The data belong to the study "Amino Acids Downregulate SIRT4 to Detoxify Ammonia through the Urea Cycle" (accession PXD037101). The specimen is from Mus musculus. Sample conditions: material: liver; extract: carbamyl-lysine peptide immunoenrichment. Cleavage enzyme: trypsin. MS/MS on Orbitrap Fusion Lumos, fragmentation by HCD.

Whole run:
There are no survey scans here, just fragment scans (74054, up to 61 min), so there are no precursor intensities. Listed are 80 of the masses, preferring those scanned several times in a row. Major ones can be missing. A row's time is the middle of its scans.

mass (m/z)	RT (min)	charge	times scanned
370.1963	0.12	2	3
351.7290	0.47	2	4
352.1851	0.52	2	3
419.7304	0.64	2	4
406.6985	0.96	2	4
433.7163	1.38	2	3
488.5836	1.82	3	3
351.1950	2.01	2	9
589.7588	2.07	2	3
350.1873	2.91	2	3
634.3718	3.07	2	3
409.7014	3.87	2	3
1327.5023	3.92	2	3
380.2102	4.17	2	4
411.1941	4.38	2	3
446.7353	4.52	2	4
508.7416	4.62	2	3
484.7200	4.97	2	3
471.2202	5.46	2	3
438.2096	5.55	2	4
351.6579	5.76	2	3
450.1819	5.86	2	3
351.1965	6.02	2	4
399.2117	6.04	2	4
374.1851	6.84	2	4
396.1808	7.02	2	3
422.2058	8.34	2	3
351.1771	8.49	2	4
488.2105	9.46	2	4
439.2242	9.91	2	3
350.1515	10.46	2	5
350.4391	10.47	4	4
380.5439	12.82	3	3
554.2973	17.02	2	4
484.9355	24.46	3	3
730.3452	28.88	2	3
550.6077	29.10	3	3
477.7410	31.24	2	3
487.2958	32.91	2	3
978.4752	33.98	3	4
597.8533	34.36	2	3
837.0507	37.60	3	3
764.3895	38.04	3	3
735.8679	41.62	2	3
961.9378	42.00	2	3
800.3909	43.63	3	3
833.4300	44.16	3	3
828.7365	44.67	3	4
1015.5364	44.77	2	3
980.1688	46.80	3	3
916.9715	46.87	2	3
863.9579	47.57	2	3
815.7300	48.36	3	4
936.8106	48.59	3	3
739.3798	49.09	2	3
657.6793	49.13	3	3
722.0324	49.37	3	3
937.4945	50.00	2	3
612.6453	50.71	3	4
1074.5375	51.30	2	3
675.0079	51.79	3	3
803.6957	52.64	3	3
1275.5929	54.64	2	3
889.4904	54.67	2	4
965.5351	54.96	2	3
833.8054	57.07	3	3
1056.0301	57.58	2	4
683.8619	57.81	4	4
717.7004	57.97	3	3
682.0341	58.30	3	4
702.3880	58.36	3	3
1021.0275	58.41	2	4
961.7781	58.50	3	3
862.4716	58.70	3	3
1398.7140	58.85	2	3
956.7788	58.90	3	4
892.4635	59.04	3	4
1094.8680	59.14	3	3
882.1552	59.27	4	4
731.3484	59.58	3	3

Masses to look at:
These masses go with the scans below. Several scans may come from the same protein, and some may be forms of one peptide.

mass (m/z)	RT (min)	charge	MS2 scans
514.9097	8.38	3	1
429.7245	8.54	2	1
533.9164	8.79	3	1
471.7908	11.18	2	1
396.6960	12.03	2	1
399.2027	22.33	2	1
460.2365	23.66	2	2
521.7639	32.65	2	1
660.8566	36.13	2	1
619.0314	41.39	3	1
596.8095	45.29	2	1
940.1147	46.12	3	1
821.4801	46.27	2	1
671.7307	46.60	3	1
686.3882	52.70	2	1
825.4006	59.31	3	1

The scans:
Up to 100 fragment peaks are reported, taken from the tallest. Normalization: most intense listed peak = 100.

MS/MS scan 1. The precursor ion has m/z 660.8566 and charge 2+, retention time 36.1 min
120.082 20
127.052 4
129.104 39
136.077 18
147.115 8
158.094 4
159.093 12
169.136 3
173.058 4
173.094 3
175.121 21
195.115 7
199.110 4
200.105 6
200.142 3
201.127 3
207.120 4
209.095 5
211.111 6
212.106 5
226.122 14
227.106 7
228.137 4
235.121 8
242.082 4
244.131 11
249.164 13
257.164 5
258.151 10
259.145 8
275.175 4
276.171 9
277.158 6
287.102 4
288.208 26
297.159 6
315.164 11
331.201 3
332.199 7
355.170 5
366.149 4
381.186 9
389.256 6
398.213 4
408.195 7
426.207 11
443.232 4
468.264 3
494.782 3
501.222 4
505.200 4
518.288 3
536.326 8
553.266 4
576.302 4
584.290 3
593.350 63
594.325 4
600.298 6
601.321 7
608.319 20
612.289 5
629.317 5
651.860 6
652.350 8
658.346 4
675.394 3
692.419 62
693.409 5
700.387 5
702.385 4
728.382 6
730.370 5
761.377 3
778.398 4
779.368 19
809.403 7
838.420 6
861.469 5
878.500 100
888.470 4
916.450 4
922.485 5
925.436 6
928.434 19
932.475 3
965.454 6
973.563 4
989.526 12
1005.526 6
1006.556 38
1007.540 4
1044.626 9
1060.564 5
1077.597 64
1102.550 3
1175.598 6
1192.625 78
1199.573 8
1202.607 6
Hits: {"KDAQWVGFITR": "99%"}
Ion assignments: 878.500 (y7), 1192.625 (y10), 1077.597 (y9), 593.350 (y5), 692.419 (y6), 1006.556 (y8), 175.121 (y1), 120.082 (imm(F)), 226.122 (b2-H2O), 989.526 (y8-NH3), 159.093 (imm(W)), 426.207 (b4-NH3), 244.131 (b2), 276.171 (y2), 259.145 (y2-NH3), 536.326 (y4), 652.350 (precursor-NH3^2), 601.321 (a5), 227.106 (b2-NH3), 1175.598 (y10-NH3), 389.256 (y3), 200.105 (internal AQ), 651.860 (precursor-H2O^2), 297.159 (b3-H2O), 728.382 (b6), 629.317 (b5), 700.387 (a6), 1060.564 (y9-NH3), 612.289 (b5-NH3), 861.469 (y7-NH3), 443.232 (b4), 158.094 (y1-NH3), 675.394 (y6-NH3), 932.475 (b8), 494.782 (y8-H2O^2)

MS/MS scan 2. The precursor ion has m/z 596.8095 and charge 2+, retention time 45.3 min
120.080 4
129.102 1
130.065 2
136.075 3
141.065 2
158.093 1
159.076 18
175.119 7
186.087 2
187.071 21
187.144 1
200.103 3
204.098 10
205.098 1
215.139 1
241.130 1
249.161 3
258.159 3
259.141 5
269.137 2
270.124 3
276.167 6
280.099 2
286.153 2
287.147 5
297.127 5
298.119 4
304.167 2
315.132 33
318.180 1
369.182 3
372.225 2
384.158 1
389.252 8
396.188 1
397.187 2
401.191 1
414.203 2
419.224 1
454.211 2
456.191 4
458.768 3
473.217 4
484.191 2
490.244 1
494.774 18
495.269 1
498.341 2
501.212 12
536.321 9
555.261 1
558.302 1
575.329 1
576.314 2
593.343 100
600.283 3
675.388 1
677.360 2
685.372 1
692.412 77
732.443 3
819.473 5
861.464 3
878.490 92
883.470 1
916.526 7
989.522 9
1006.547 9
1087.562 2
Relative to scan 1, this peptide measures about 128.09 Da lighter. Shared peaks include scan 1's y1, y2, y3, y4, y5, y6, y7 and y8. Moved by the same mass: that scan's b4 to 315.132 (b3 here), b5 to 501.212 (b4 here), b6 to 600.283 (b5 here).
Hits: {"DAQWVGFITR": "99%"}
Ion assignments: 593.343 (y5), 878.490 (y7), 692.412 (y6), 315.132 (b3), 187.071 (b2), 159.076 (a2), 494.774 (y8-H2O^2), 501.212 (b4), 989.522 (y8-NH3), 1006.547 (y8), 536.321 (y4), 389.252 (y3), 175.119 (y1), 276.167 (y2), 259.141 (y2-NH3), 120.080 (imm(F)), 473.217 (a4), 258.159 (y2-H2O), 200.103 (internal AQ), 600.283 (b5), 861.464 (y7-NH3), 576.314 (y5-NH3), 372.225 (y3-NH3), 304.167 (internal VGF), 484.191 (b4-NH3), 675.388 (y6-NH3), 575.329 (y5-H2O), 495.269 (y8-NH3^2), 215.139 (internal IT), 318.180 (internal GFI), 187.144 (internal IT-CO), 490.244 (internal WVGF), 158.093 (y1-NH3), 205.098 (internal GF)

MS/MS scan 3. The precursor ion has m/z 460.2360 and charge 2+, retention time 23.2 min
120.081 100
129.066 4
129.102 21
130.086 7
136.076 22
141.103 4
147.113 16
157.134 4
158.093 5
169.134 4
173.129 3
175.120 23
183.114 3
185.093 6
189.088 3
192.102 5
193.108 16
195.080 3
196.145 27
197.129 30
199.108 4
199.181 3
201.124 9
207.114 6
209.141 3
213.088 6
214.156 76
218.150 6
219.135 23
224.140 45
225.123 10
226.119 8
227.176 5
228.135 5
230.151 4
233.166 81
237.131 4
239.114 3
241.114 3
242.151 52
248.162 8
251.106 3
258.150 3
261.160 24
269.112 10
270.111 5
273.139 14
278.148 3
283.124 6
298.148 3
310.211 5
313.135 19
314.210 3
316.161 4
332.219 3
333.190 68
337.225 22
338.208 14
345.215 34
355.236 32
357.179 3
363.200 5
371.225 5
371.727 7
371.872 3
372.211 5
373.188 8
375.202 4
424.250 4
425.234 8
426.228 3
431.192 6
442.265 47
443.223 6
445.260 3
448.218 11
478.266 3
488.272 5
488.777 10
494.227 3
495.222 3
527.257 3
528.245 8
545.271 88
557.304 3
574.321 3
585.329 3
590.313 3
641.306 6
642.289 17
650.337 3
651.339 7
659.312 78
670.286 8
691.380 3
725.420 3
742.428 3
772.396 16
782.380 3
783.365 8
Hits: {"FLNPDGTR": "99%"}
Ion assignments: 120.081 (imm(F)), 545.271 (y5), 233.166 (a2), 659.312 (y6), 333.190 (y3), 261.160 (b2), 175.120 (y1), 642.289 (y6-NH3), 772.396 (y7), 273.139 (y5^2), 448.218 (y4), 528.245 (y5-NH3), 641.306 (y6-H2O), 431.192 (y4-NH3), 185.093 (internal PD-CO), 213.088 (internal PD), 158.093 (y1-NH3), 270.111 (internal PDG), 228.135 (internal LN), 375.202 (b3), 316.161 (y3-NH3), 527.257 (y5-H2O)

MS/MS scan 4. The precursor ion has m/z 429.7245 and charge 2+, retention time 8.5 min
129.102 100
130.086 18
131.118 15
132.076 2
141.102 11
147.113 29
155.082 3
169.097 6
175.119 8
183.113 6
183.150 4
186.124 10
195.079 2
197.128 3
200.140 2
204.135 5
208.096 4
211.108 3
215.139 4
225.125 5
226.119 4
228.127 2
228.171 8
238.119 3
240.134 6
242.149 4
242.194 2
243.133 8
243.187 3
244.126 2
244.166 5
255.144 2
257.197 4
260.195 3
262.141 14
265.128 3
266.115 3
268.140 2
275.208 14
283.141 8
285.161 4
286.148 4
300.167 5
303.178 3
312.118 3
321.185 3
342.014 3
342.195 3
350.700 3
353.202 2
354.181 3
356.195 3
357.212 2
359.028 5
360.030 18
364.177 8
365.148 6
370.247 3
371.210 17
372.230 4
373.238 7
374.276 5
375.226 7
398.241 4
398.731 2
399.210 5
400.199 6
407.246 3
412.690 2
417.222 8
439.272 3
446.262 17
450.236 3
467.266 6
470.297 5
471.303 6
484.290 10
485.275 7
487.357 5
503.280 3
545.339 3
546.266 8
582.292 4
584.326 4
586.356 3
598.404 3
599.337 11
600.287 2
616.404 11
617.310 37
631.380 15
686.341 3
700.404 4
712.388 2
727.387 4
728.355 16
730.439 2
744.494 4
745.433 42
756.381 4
Hits: {"LQAENQR": "90%"}
Ion assignments: 617.310 (y5), 175.119 (y1), 364.177 (y6-H2O^2), 546.266 (y4), 417.222 (y3), 400.199 (y3-NH3), 225.125 (b2-NH3), 399.210 (y3-H2O), 286.148 (y2-NH3), 242.149 (b2), 303.178 (y2)

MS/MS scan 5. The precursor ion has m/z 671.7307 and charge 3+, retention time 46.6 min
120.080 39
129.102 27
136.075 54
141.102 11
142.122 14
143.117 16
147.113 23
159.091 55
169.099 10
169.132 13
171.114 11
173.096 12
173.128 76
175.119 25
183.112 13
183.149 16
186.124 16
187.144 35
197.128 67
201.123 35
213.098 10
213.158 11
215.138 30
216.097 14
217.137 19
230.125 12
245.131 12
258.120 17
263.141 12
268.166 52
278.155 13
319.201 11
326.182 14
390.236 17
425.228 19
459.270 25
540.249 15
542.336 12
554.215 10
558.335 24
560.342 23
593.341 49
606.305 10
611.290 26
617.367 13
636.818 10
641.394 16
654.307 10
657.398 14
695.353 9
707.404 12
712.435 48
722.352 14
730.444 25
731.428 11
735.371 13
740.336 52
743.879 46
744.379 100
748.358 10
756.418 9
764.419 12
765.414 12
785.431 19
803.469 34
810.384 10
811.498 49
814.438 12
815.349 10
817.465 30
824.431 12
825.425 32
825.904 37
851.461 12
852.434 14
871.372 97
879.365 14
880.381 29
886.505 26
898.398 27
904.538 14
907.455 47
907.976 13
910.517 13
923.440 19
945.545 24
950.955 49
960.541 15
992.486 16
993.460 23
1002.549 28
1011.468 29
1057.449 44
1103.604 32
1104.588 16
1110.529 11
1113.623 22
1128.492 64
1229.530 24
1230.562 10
Hits: {"SVK[Carbamidomethyl]GLVAVVTGGASGLGLATAK": "65%", "[Carbamidomethyl]-SVKGLVAVVTGGASGLGLATAK": "10%"}
Ion assignments (top candidate): 811.498 (b8), 712.435 (b7), 201.123 (y2-NH3), 803.469 (b18-H2O^2), 1103.604 (y13), 817.465 (y9), 1002.549 (y12), 129.102 (y1-H2O), 730.444 (y8), 945.545 (y11), 147.113 (y1), 560.342 (y6), 390.236 (y4), 641.394 (b6), 542.336 (b5), 319.201 (y3), 169.099 (b2-H2O)

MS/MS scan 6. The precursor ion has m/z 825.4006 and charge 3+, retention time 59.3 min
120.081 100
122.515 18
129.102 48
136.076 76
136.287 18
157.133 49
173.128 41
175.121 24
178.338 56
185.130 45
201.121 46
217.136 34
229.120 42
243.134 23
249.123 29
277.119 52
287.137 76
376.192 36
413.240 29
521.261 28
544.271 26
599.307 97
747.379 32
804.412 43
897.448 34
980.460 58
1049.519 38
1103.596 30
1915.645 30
Hits: not identified

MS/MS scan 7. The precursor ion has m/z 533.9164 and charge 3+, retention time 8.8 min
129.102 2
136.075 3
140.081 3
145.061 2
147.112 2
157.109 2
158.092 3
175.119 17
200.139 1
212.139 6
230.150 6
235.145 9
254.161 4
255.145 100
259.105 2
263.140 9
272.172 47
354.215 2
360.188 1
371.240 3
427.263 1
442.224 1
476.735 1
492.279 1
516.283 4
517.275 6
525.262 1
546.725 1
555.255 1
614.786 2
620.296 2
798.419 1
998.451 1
Hits: {"SGNLTEDDK[Carbamidomethyl]HNNAK": "30%"}
Ion assignments: 129.102 (y1-H2O), 614.786 (y10^2), 147.112 (y1), 145.061 (b2), 259.105 (b3), 200.139 (y2-H2O), 998.451 (y8), 442.224 (y7^2), 555.255 (y9-H2O^2)

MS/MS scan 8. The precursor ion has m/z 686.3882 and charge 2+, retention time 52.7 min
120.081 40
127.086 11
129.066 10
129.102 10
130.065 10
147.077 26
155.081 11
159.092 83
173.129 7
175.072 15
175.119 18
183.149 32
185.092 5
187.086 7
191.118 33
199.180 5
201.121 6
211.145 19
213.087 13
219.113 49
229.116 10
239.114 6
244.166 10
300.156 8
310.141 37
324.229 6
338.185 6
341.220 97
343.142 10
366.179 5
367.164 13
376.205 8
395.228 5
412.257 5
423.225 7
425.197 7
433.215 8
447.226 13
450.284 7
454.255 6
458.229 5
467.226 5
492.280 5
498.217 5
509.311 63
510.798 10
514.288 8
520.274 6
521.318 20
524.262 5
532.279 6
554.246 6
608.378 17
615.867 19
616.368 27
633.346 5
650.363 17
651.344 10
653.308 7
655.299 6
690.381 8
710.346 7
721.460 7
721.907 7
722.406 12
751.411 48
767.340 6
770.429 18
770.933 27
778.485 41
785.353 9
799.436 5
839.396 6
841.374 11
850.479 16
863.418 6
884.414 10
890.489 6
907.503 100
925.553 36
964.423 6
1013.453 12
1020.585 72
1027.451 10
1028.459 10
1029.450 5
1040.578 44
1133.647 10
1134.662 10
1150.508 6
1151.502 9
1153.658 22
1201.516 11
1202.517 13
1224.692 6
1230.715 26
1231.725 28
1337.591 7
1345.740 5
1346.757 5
Hits: {"FALDFGLVPAPPK": "99%"}
Ion assignments: 341.220 (y3), 509.311 (y5), 219.113 (b2), 1040.578 (y10), 778.485 (y8), 120.081 (imm(F)), 925.553 (y9), 191.118 (a2), 1153.658 (y11), 608.378 (y6), 447.226 (b4), 244.166 (y2), 129.102 (y1-H2O), 300.156 (internal ALD), 721.460 (y7), 1224.692 (y12), 395.228 (y4-NH3), 412.257 (y4), 492.280 (y5-NH3)

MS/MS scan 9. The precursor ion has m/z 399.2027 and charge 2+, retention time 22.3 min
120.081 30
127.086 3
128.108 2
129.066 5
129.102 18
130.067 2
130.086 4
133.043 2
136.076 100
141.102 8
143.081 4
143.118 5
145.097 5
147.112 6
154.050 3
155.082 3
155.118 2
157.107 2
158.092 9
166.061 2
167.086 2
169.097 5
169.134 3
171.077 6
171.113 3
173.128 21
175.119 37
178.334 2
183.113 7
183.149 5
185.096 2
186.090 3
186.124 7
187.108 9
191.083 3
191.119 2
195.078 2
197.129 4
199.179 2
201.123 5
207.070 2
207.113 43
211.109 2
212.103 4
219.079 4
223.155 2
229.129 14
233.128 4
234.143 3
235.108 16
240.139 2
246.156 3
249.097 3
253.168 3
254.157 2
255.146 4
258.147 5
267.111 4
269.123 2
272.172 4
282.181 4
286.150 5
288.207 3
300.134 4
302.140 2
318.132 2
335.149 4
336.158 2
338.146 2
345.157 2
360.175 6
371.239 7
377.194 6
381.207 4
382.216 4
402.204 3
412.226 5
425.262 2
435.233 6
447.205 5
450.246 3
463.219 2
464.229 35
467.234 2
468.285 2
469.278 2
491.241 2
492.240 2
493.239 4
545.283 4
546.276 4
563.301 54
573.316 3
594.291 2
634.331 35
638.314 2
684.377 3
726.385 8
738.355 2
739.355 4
Hits: {"YAVSMAR": "99%"}
Ion assignments: 136.076 (imm(Y)), 563.301 (y5), 207.113 (a2), 175.119 (y1), 634.331 (y6), 464.229 (y4), 235.108 (b2), 229.129 (y2-NH3), 158.092 (y1-NH3), 187.108 (internal VS), 377.194 (y3), 360.175 (y3-NH3), 447.205 (y4-NH3), 143.118 (internal AV-CO), 169.097 (internal VS-H2O), 258.147 (internal AVS), 546.276 (y5-NH3), 545.283 (y5-H2O), 219.079 (internal SM), 246.156 (y2), 171.113 (internal AV), 191.083 (internal SM-CO), 157.107 (y1-H2O)

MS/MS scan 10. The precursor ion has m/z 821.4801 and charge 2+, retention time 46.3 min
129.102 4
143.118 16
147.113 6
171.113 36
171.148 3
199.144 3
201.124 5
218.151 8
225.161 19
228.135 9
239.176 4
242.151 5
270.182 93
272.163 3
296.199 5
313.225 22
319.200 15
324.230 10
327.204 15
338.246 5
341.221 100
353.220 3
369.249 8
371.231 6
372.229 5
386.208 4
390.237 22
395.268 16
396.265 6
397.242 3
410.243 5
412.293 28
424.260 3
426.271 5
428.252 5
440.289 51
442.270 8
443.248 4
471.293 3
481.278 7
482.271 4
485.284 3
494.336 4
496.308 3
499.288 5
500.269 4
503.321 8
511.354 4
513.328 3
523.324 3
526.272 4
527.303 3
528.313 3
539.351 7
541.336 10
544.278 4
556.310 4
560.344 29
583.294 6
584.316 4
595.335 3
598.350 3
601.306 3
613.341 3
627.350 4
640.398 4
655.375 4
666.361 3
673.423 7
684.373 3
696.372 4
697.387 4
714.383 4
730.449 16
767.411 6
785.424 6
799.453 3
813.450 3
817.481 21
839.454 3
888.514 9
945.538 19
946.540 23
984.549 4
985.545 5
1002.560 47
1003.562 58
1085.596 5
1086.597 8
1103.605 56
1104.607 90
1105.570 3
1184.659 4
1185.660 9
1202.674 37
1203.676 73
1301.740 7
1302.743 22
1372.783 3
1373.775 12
Hits: {"GLVAVVTGGASGLGLATAK": "99%"}
Ion assignments: 341.221 (b4), 270.182 (b3), 1003.562 (y12+i), 1103.605 (y13), 440.289 (b5), 1002.560 (y12), 1202.674 (y14), 171.113 (b2), 560.344 (y6), 412.293 (a5), 313.225 (a4), 390.237 (y4), 817.481 (y9), 945.538 (y11), 143.118 (a2), 730.449 (y8), 319.200 (y3), 228.135 (internal GLG), 888.514 (y10), 1185.660 (y14-NH3), 503.321 (y5), 369.249 (internal VAVV), 1086.597 (y13-NH3), 218.151 (y2), 539.351 (b6), 1301.740 (y15), 673.423 (y7), 147.113 (y1), 371.231 (internal AVVT), 372.229 (y4-H2O), 1085.596 (y13-H2O), 242.151 (internal GLA), 985.545 (y12-NH3), 201.124 (y2-NH3), 1184.659 (y14-H2O), 984.549 (y12-H2O), 129.102 (y1-H2O), 640.398 (b7), 1372.783 (y16), 171.148 (internal VV-CO), 199.144 (internal VV)

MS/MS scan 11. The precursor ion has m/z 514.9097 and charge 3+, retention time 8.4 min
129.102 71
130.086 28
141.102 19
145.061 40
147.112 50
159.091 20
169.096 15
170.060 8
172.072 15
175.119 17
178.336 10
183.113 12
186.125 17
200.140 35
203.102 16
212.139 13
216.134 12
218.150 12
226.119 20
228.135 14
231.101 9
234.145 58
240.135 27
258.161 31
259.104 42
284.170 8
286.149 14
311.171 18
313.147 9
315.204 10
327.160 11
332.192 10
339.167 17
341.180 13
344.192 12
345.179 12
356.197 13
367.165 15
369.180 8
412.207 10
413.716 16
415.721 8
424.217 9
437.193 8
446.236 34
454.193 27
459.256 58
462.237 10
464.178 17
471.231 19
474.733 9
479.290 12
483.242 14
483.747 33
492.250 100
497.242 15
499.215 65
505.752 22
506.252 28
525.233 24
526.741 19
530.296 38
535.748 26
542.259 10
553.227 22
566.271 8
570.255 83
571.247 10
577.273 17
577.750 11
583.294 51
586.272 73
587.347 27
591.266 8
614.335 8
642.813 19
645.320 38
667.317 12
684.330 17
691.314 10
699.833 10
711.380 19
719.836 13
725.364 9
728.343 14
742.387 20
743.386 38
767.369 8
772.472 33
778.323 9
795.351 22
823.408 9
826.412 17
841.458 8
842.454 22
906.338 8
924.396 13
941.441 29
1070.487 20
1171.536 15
Hits: {"SGNLTEDDKHNNAK": "99%"}
Ion assignments: 586.272 (y10^2), 129.102 (y1-H2O), 583.294 (y5), 147.112 (y1), 259.104 (b3), 145.061 (b2), 200.140 (y2-H2O), 446.236 (y4), 941.441 (y8), 130.086 (y1-NH3), 535.748 (y9^2), 1070.487 (y9), 711.380 (y6), 642.813 (y11^2), 471.231 (y8^2), 526.741 (y9-H2O^2), 826.412 (y7), 577.273 (y10-H2O^2), 413.716 (y7^2), 1171.536 (y10), 728.343 (y13^2), 356.197 (y6^2), 719.836 (y13-NH3^2), 218.150 (y2), 577.750 (y10-NH3^2), 332.192 (y3), 699.833 (y12^2), 691.314 (y12-NH3^2), 566.271 (y5-NH3)

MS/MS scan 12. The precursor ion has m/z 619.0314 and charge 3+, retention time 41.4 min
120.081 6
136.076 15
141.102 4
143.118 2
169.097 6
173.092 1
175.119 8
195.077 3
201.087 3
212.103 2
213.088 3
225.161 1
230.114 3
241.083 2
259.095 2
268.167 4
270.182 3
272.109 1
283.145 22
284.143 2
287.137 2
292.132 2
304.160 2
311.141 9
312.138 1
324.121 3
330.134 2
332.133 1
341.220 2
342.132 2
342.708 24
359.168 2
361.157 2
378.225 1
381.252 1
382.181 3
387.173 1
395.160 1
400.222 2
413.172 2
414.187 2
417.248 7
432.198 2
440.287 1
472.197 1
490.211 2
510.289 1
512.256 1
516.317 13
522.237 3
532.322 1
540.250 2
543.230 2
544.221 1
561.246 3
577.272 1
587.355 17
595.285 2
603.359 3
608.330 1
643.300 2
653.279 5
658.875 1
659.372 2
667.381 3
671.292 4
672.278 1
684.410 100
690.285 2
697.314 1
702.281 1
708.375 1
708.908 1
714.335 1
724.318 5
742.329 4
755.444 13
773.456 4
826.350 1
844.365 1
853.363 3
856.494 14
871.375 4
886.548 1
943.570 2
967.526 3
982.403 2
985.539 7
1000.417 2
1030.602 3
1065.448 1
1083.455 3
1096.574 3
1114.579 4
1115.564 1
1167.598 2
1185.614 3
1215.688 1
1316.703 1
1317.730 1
Hits: {"GLVAVVTGGASGLGLATAK[Carbamidomethyl]R": "40%"}
Ion assignments: 175.119 (y1), 773.456 (y7), 270.182 (b3), 603.359 (y5), 1030.602 (y10), 341.220 (b4), 143.118 (a2), 943.570 (y9), 659.372 (y14^2+i), 658.875 (y14^2), 1215.688 (y13), 532.322 (y4), 886.548 (y8), 440.287 (b5)

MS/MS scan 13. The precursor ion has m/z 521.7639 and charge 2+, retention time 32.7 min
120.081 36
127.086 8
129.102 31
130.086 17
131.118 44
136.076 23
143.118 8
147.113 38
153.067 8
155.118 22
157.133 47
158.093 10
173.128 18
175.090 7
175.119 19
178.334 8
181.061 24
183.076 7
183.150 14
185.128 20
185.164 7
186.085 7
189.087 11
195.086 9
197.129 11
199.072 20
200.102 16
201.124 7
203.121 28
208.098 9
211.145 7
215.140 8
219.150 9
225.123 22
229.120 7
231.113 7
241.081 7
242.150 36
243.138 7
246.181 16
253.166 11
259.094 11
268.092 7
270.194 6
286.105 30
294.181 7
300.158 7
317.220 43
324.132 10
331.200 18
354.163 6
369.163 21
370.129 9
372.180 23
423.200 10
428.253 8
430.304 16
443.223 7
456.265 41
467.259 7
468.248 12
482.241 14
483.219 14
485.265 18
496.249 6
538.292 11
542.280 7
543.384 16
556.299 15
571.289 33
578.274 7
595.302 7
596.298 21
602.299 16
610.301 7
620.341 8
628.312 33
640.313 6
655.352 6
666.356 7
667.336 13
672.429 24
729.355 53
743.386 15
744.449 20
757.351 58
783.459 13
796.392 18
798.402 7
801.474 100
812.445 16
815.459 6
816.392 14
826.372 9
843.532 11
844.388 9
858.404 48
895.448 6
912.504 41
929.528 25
Hits: {"ALDFQSYAK": "99%"}
Ion assignments: 858.404 (y7), 157.133 (a2), 147.113 (y1), 120.081 (imm(F)), 129.102 (y1-H2O), 136.076 (imm(Y)), 596.298 (y5), 185.128 (b2), 130.086 (y1-NH3), 743.386 (y6), 468.248 (y4), 300.158 (b3), 201.124 (y2-NH3)

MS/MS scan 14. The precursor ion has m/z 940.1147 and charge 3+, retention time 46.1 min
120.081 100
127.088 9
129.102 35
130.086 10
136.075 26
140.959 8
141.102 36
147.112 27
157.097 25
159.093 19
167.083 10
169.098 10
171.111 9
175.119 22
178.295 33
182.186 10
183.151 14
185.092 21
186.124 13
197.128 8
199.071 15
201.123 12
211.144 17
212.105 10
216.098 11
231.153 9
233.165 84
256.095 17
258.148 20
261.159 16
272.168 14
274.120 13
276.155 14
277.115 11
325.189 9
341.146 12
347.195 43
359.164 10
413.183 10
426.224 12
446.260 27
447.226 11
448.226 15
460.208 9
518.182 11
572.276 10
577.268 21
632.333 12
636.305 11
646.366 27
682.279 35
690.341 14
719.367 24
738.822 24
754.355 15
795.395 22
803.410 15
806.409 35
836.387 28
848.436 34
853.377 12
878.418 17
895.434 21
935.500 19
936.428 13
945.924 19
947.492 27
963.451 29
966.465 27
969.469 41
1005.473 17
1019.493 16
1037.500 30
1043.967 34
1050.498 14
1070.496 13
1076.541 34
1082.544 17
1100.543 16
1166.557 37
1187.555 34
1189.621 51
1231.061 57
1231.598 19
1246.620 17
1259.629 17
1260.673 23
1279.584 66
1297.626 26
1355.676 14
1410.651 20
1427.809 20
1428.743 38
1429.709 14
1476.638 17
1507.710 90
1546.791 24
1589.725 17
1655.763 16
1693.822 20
Hits: {"FIPSSSLSEDREDC[Carbamidomethyl]ILYSSWVAEK": "99%"}
Ion assignments: 120.081 (imm(F)), 233.165 (a2), 1279.584 (y22^2), 1231.061 (y21^2), 347.195 (y3), 969.469 (y8), 806.409 (y7), 129.102 (y1-H2O), 1043.967 (y17^2), 1187.555 (y20^2), 147.112 (y1), 446.260 (y4), 136.075 (imm(Y)), 719.367 (y6), 258.148 (y2-H2O), 159.093 (imm(W)), 1082.544 (y9), 878.418 (y14^2), 261.159 (b2), 1355.676 (y11), 276.155 (y2), 1050.498 (b18^2), 632.333 (y5), 130.086 (y1-NH3)

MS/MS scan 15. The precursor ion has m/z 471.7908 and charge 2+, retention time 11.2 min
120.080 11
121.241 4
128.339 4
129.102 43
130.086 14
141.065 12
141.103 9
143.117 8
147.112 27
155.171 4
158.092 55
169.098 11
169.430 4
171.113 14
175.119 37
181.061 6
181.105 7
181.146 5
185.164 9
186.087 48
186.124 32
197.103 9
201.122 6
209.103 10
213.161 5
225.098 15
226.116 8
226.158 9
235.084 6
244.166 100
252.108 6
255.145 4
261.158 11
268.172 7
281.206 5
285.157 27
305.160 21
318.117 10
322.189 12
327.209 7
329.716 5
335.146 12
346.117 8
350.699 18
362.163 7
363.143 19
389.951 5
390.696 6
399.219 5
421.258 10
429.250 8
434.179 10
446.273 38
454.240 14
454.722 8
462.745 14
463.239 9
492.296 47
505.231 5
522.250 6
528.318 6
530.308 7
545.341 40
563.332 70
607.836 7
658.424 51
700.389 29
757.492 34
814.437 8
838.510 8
Hits: {"NAVLVK[Carbamidomethyl]NK": "90%"}
Ion assignments: 158.092 (a2), 658.424 (y5), 186.087 (b2), 129.102 (y1-H2O), 545.341 (y4), 446.273 (y3), 757.492 (y6), 285.157 (b3), 147.112 (y1), 130.086 (y1-NH3), 261.158 (y2), 429.250 (y3-NH3), 528.318 (y4-NH3), 329.716 (y5^2)

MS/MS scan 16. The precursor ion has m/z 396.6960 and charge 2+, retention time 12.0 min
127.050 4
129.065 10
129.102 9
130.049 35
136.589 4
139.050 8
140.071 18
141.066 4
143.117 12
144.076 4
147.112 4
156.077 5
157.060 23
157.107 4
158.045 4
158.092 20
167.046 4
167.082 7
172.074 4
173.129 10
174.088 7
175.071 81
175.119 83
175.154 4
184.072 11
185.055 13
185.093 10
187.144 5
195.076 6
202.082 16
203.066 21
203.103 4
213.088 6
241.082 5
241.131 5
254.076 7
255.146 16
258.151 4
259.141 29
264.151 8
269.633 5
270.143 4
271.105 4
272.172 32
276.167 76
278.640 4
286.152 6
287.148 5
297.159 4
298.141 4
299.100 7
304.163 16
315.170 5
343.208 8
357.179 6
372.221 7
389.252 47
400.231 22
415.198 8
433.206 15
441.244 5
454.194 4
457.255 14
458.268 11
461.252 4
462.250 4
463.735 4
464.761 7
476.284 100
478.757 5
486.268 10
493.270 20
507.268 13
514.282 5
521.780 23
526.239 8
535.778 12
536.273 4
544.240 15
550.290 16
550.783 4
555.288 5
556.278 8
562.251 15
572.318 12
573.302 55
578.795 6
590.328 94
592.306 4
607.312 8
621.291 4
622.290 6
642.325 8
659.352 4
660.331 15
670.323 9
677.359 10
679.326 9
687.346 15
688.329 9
Hits: {"DSNSLTR": "99%"}
Ion assignments: 476.284 (y4), 590.328 (y5), 175.119 (y1), 175.071 (a2), 276.167 (y2), 573.302 (y5-NH3), 389.252 (y3), 259.141 (y2-NH3), 203.066 (b2), 158.092 (y1-NH3), 202.082 (internal SN), 660.331 (y6-NH3), 185.055 (b2-H2O), 572.318 (y5-H2O), 184.072 (internal SN-H2O), 677.359 (y6), 174.088 (internal SN-CO), 372.221 (y3-NH3), 299.100 (b3-H2O), 659.352 (y6-H2O), 157.107 (y1-H2O)

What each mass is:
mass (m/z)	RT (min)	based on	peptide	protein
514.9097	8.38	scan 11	SGNLTEDDKHNNAK	Pls3
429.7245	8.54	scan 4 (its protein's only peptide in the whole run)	LQAENQR	Cog6 (rests on one peptide)
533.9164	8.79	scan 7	SGNLTEDDK[Carbamidomethyl]HNNAK (only a guess)	Pls3, if the peptide is right
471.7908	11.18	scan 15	NAVLVK[Carbamidomethyl]NK	Mug2
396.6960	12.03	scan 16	DSNSLTR	Fga
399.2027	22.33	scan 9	YAVSMAR	Pls3
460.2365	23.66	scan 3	FLNPDGTR	Cyp8b1
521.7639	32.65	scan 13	ALDFQSYAK	Cyp8b1
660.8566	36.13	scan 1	KDAQWVGFITR	Asah1
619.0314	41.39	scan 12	GLVAVVTGGASGLGLATAK[Carbamidomethyl]R (only a guess)	Hsd17b10, if the peptide is right
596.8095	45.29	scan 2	DAQWVGFITR	Asah1
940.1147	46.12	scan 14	FIPSSSLSEDREDC[Carbamidomethyl]ILYSSWVAEK	Mug2
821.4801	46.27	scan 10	GLVAVVTGGASGLGLATAK	Hsd17b10
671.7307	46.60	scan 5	SVK[Carbamidomethyl]GLVAVVTGGASGLGLATAK (uncertain)	Hsd17b10, if the peptide is right
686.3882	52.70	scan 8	FALDFGLVPAPPK	L3hypdh
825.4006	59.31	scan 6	unknown	-

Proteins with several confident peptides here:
- Scans 1 and 2: 2 peptides of Acid ceramidase (Asah1, Q9WV54). These scans cover residues 243-253 of its 394 residues.
- Scans 3 and 13: 2 peptides of 7-alpha-hydroxycholest-4-en-3-one 12-alpha-hydroxylase (Cyp8b1, O88962). These scans cover residues 95-103 and 407-414 of its 500 residues.
- Scans 9 and 11: 2 peptides of Plastin-3 (Pls3, Q99K51). These scans cover residues 574-594 of its 630 residues. Scan 7 may belong here too.
- Scans 14 and 15: 2 peptides of Murinoglobulin-2 (Mug2, P28666). These scans cover residues 118-125 and 621-644 of its 1451 residues.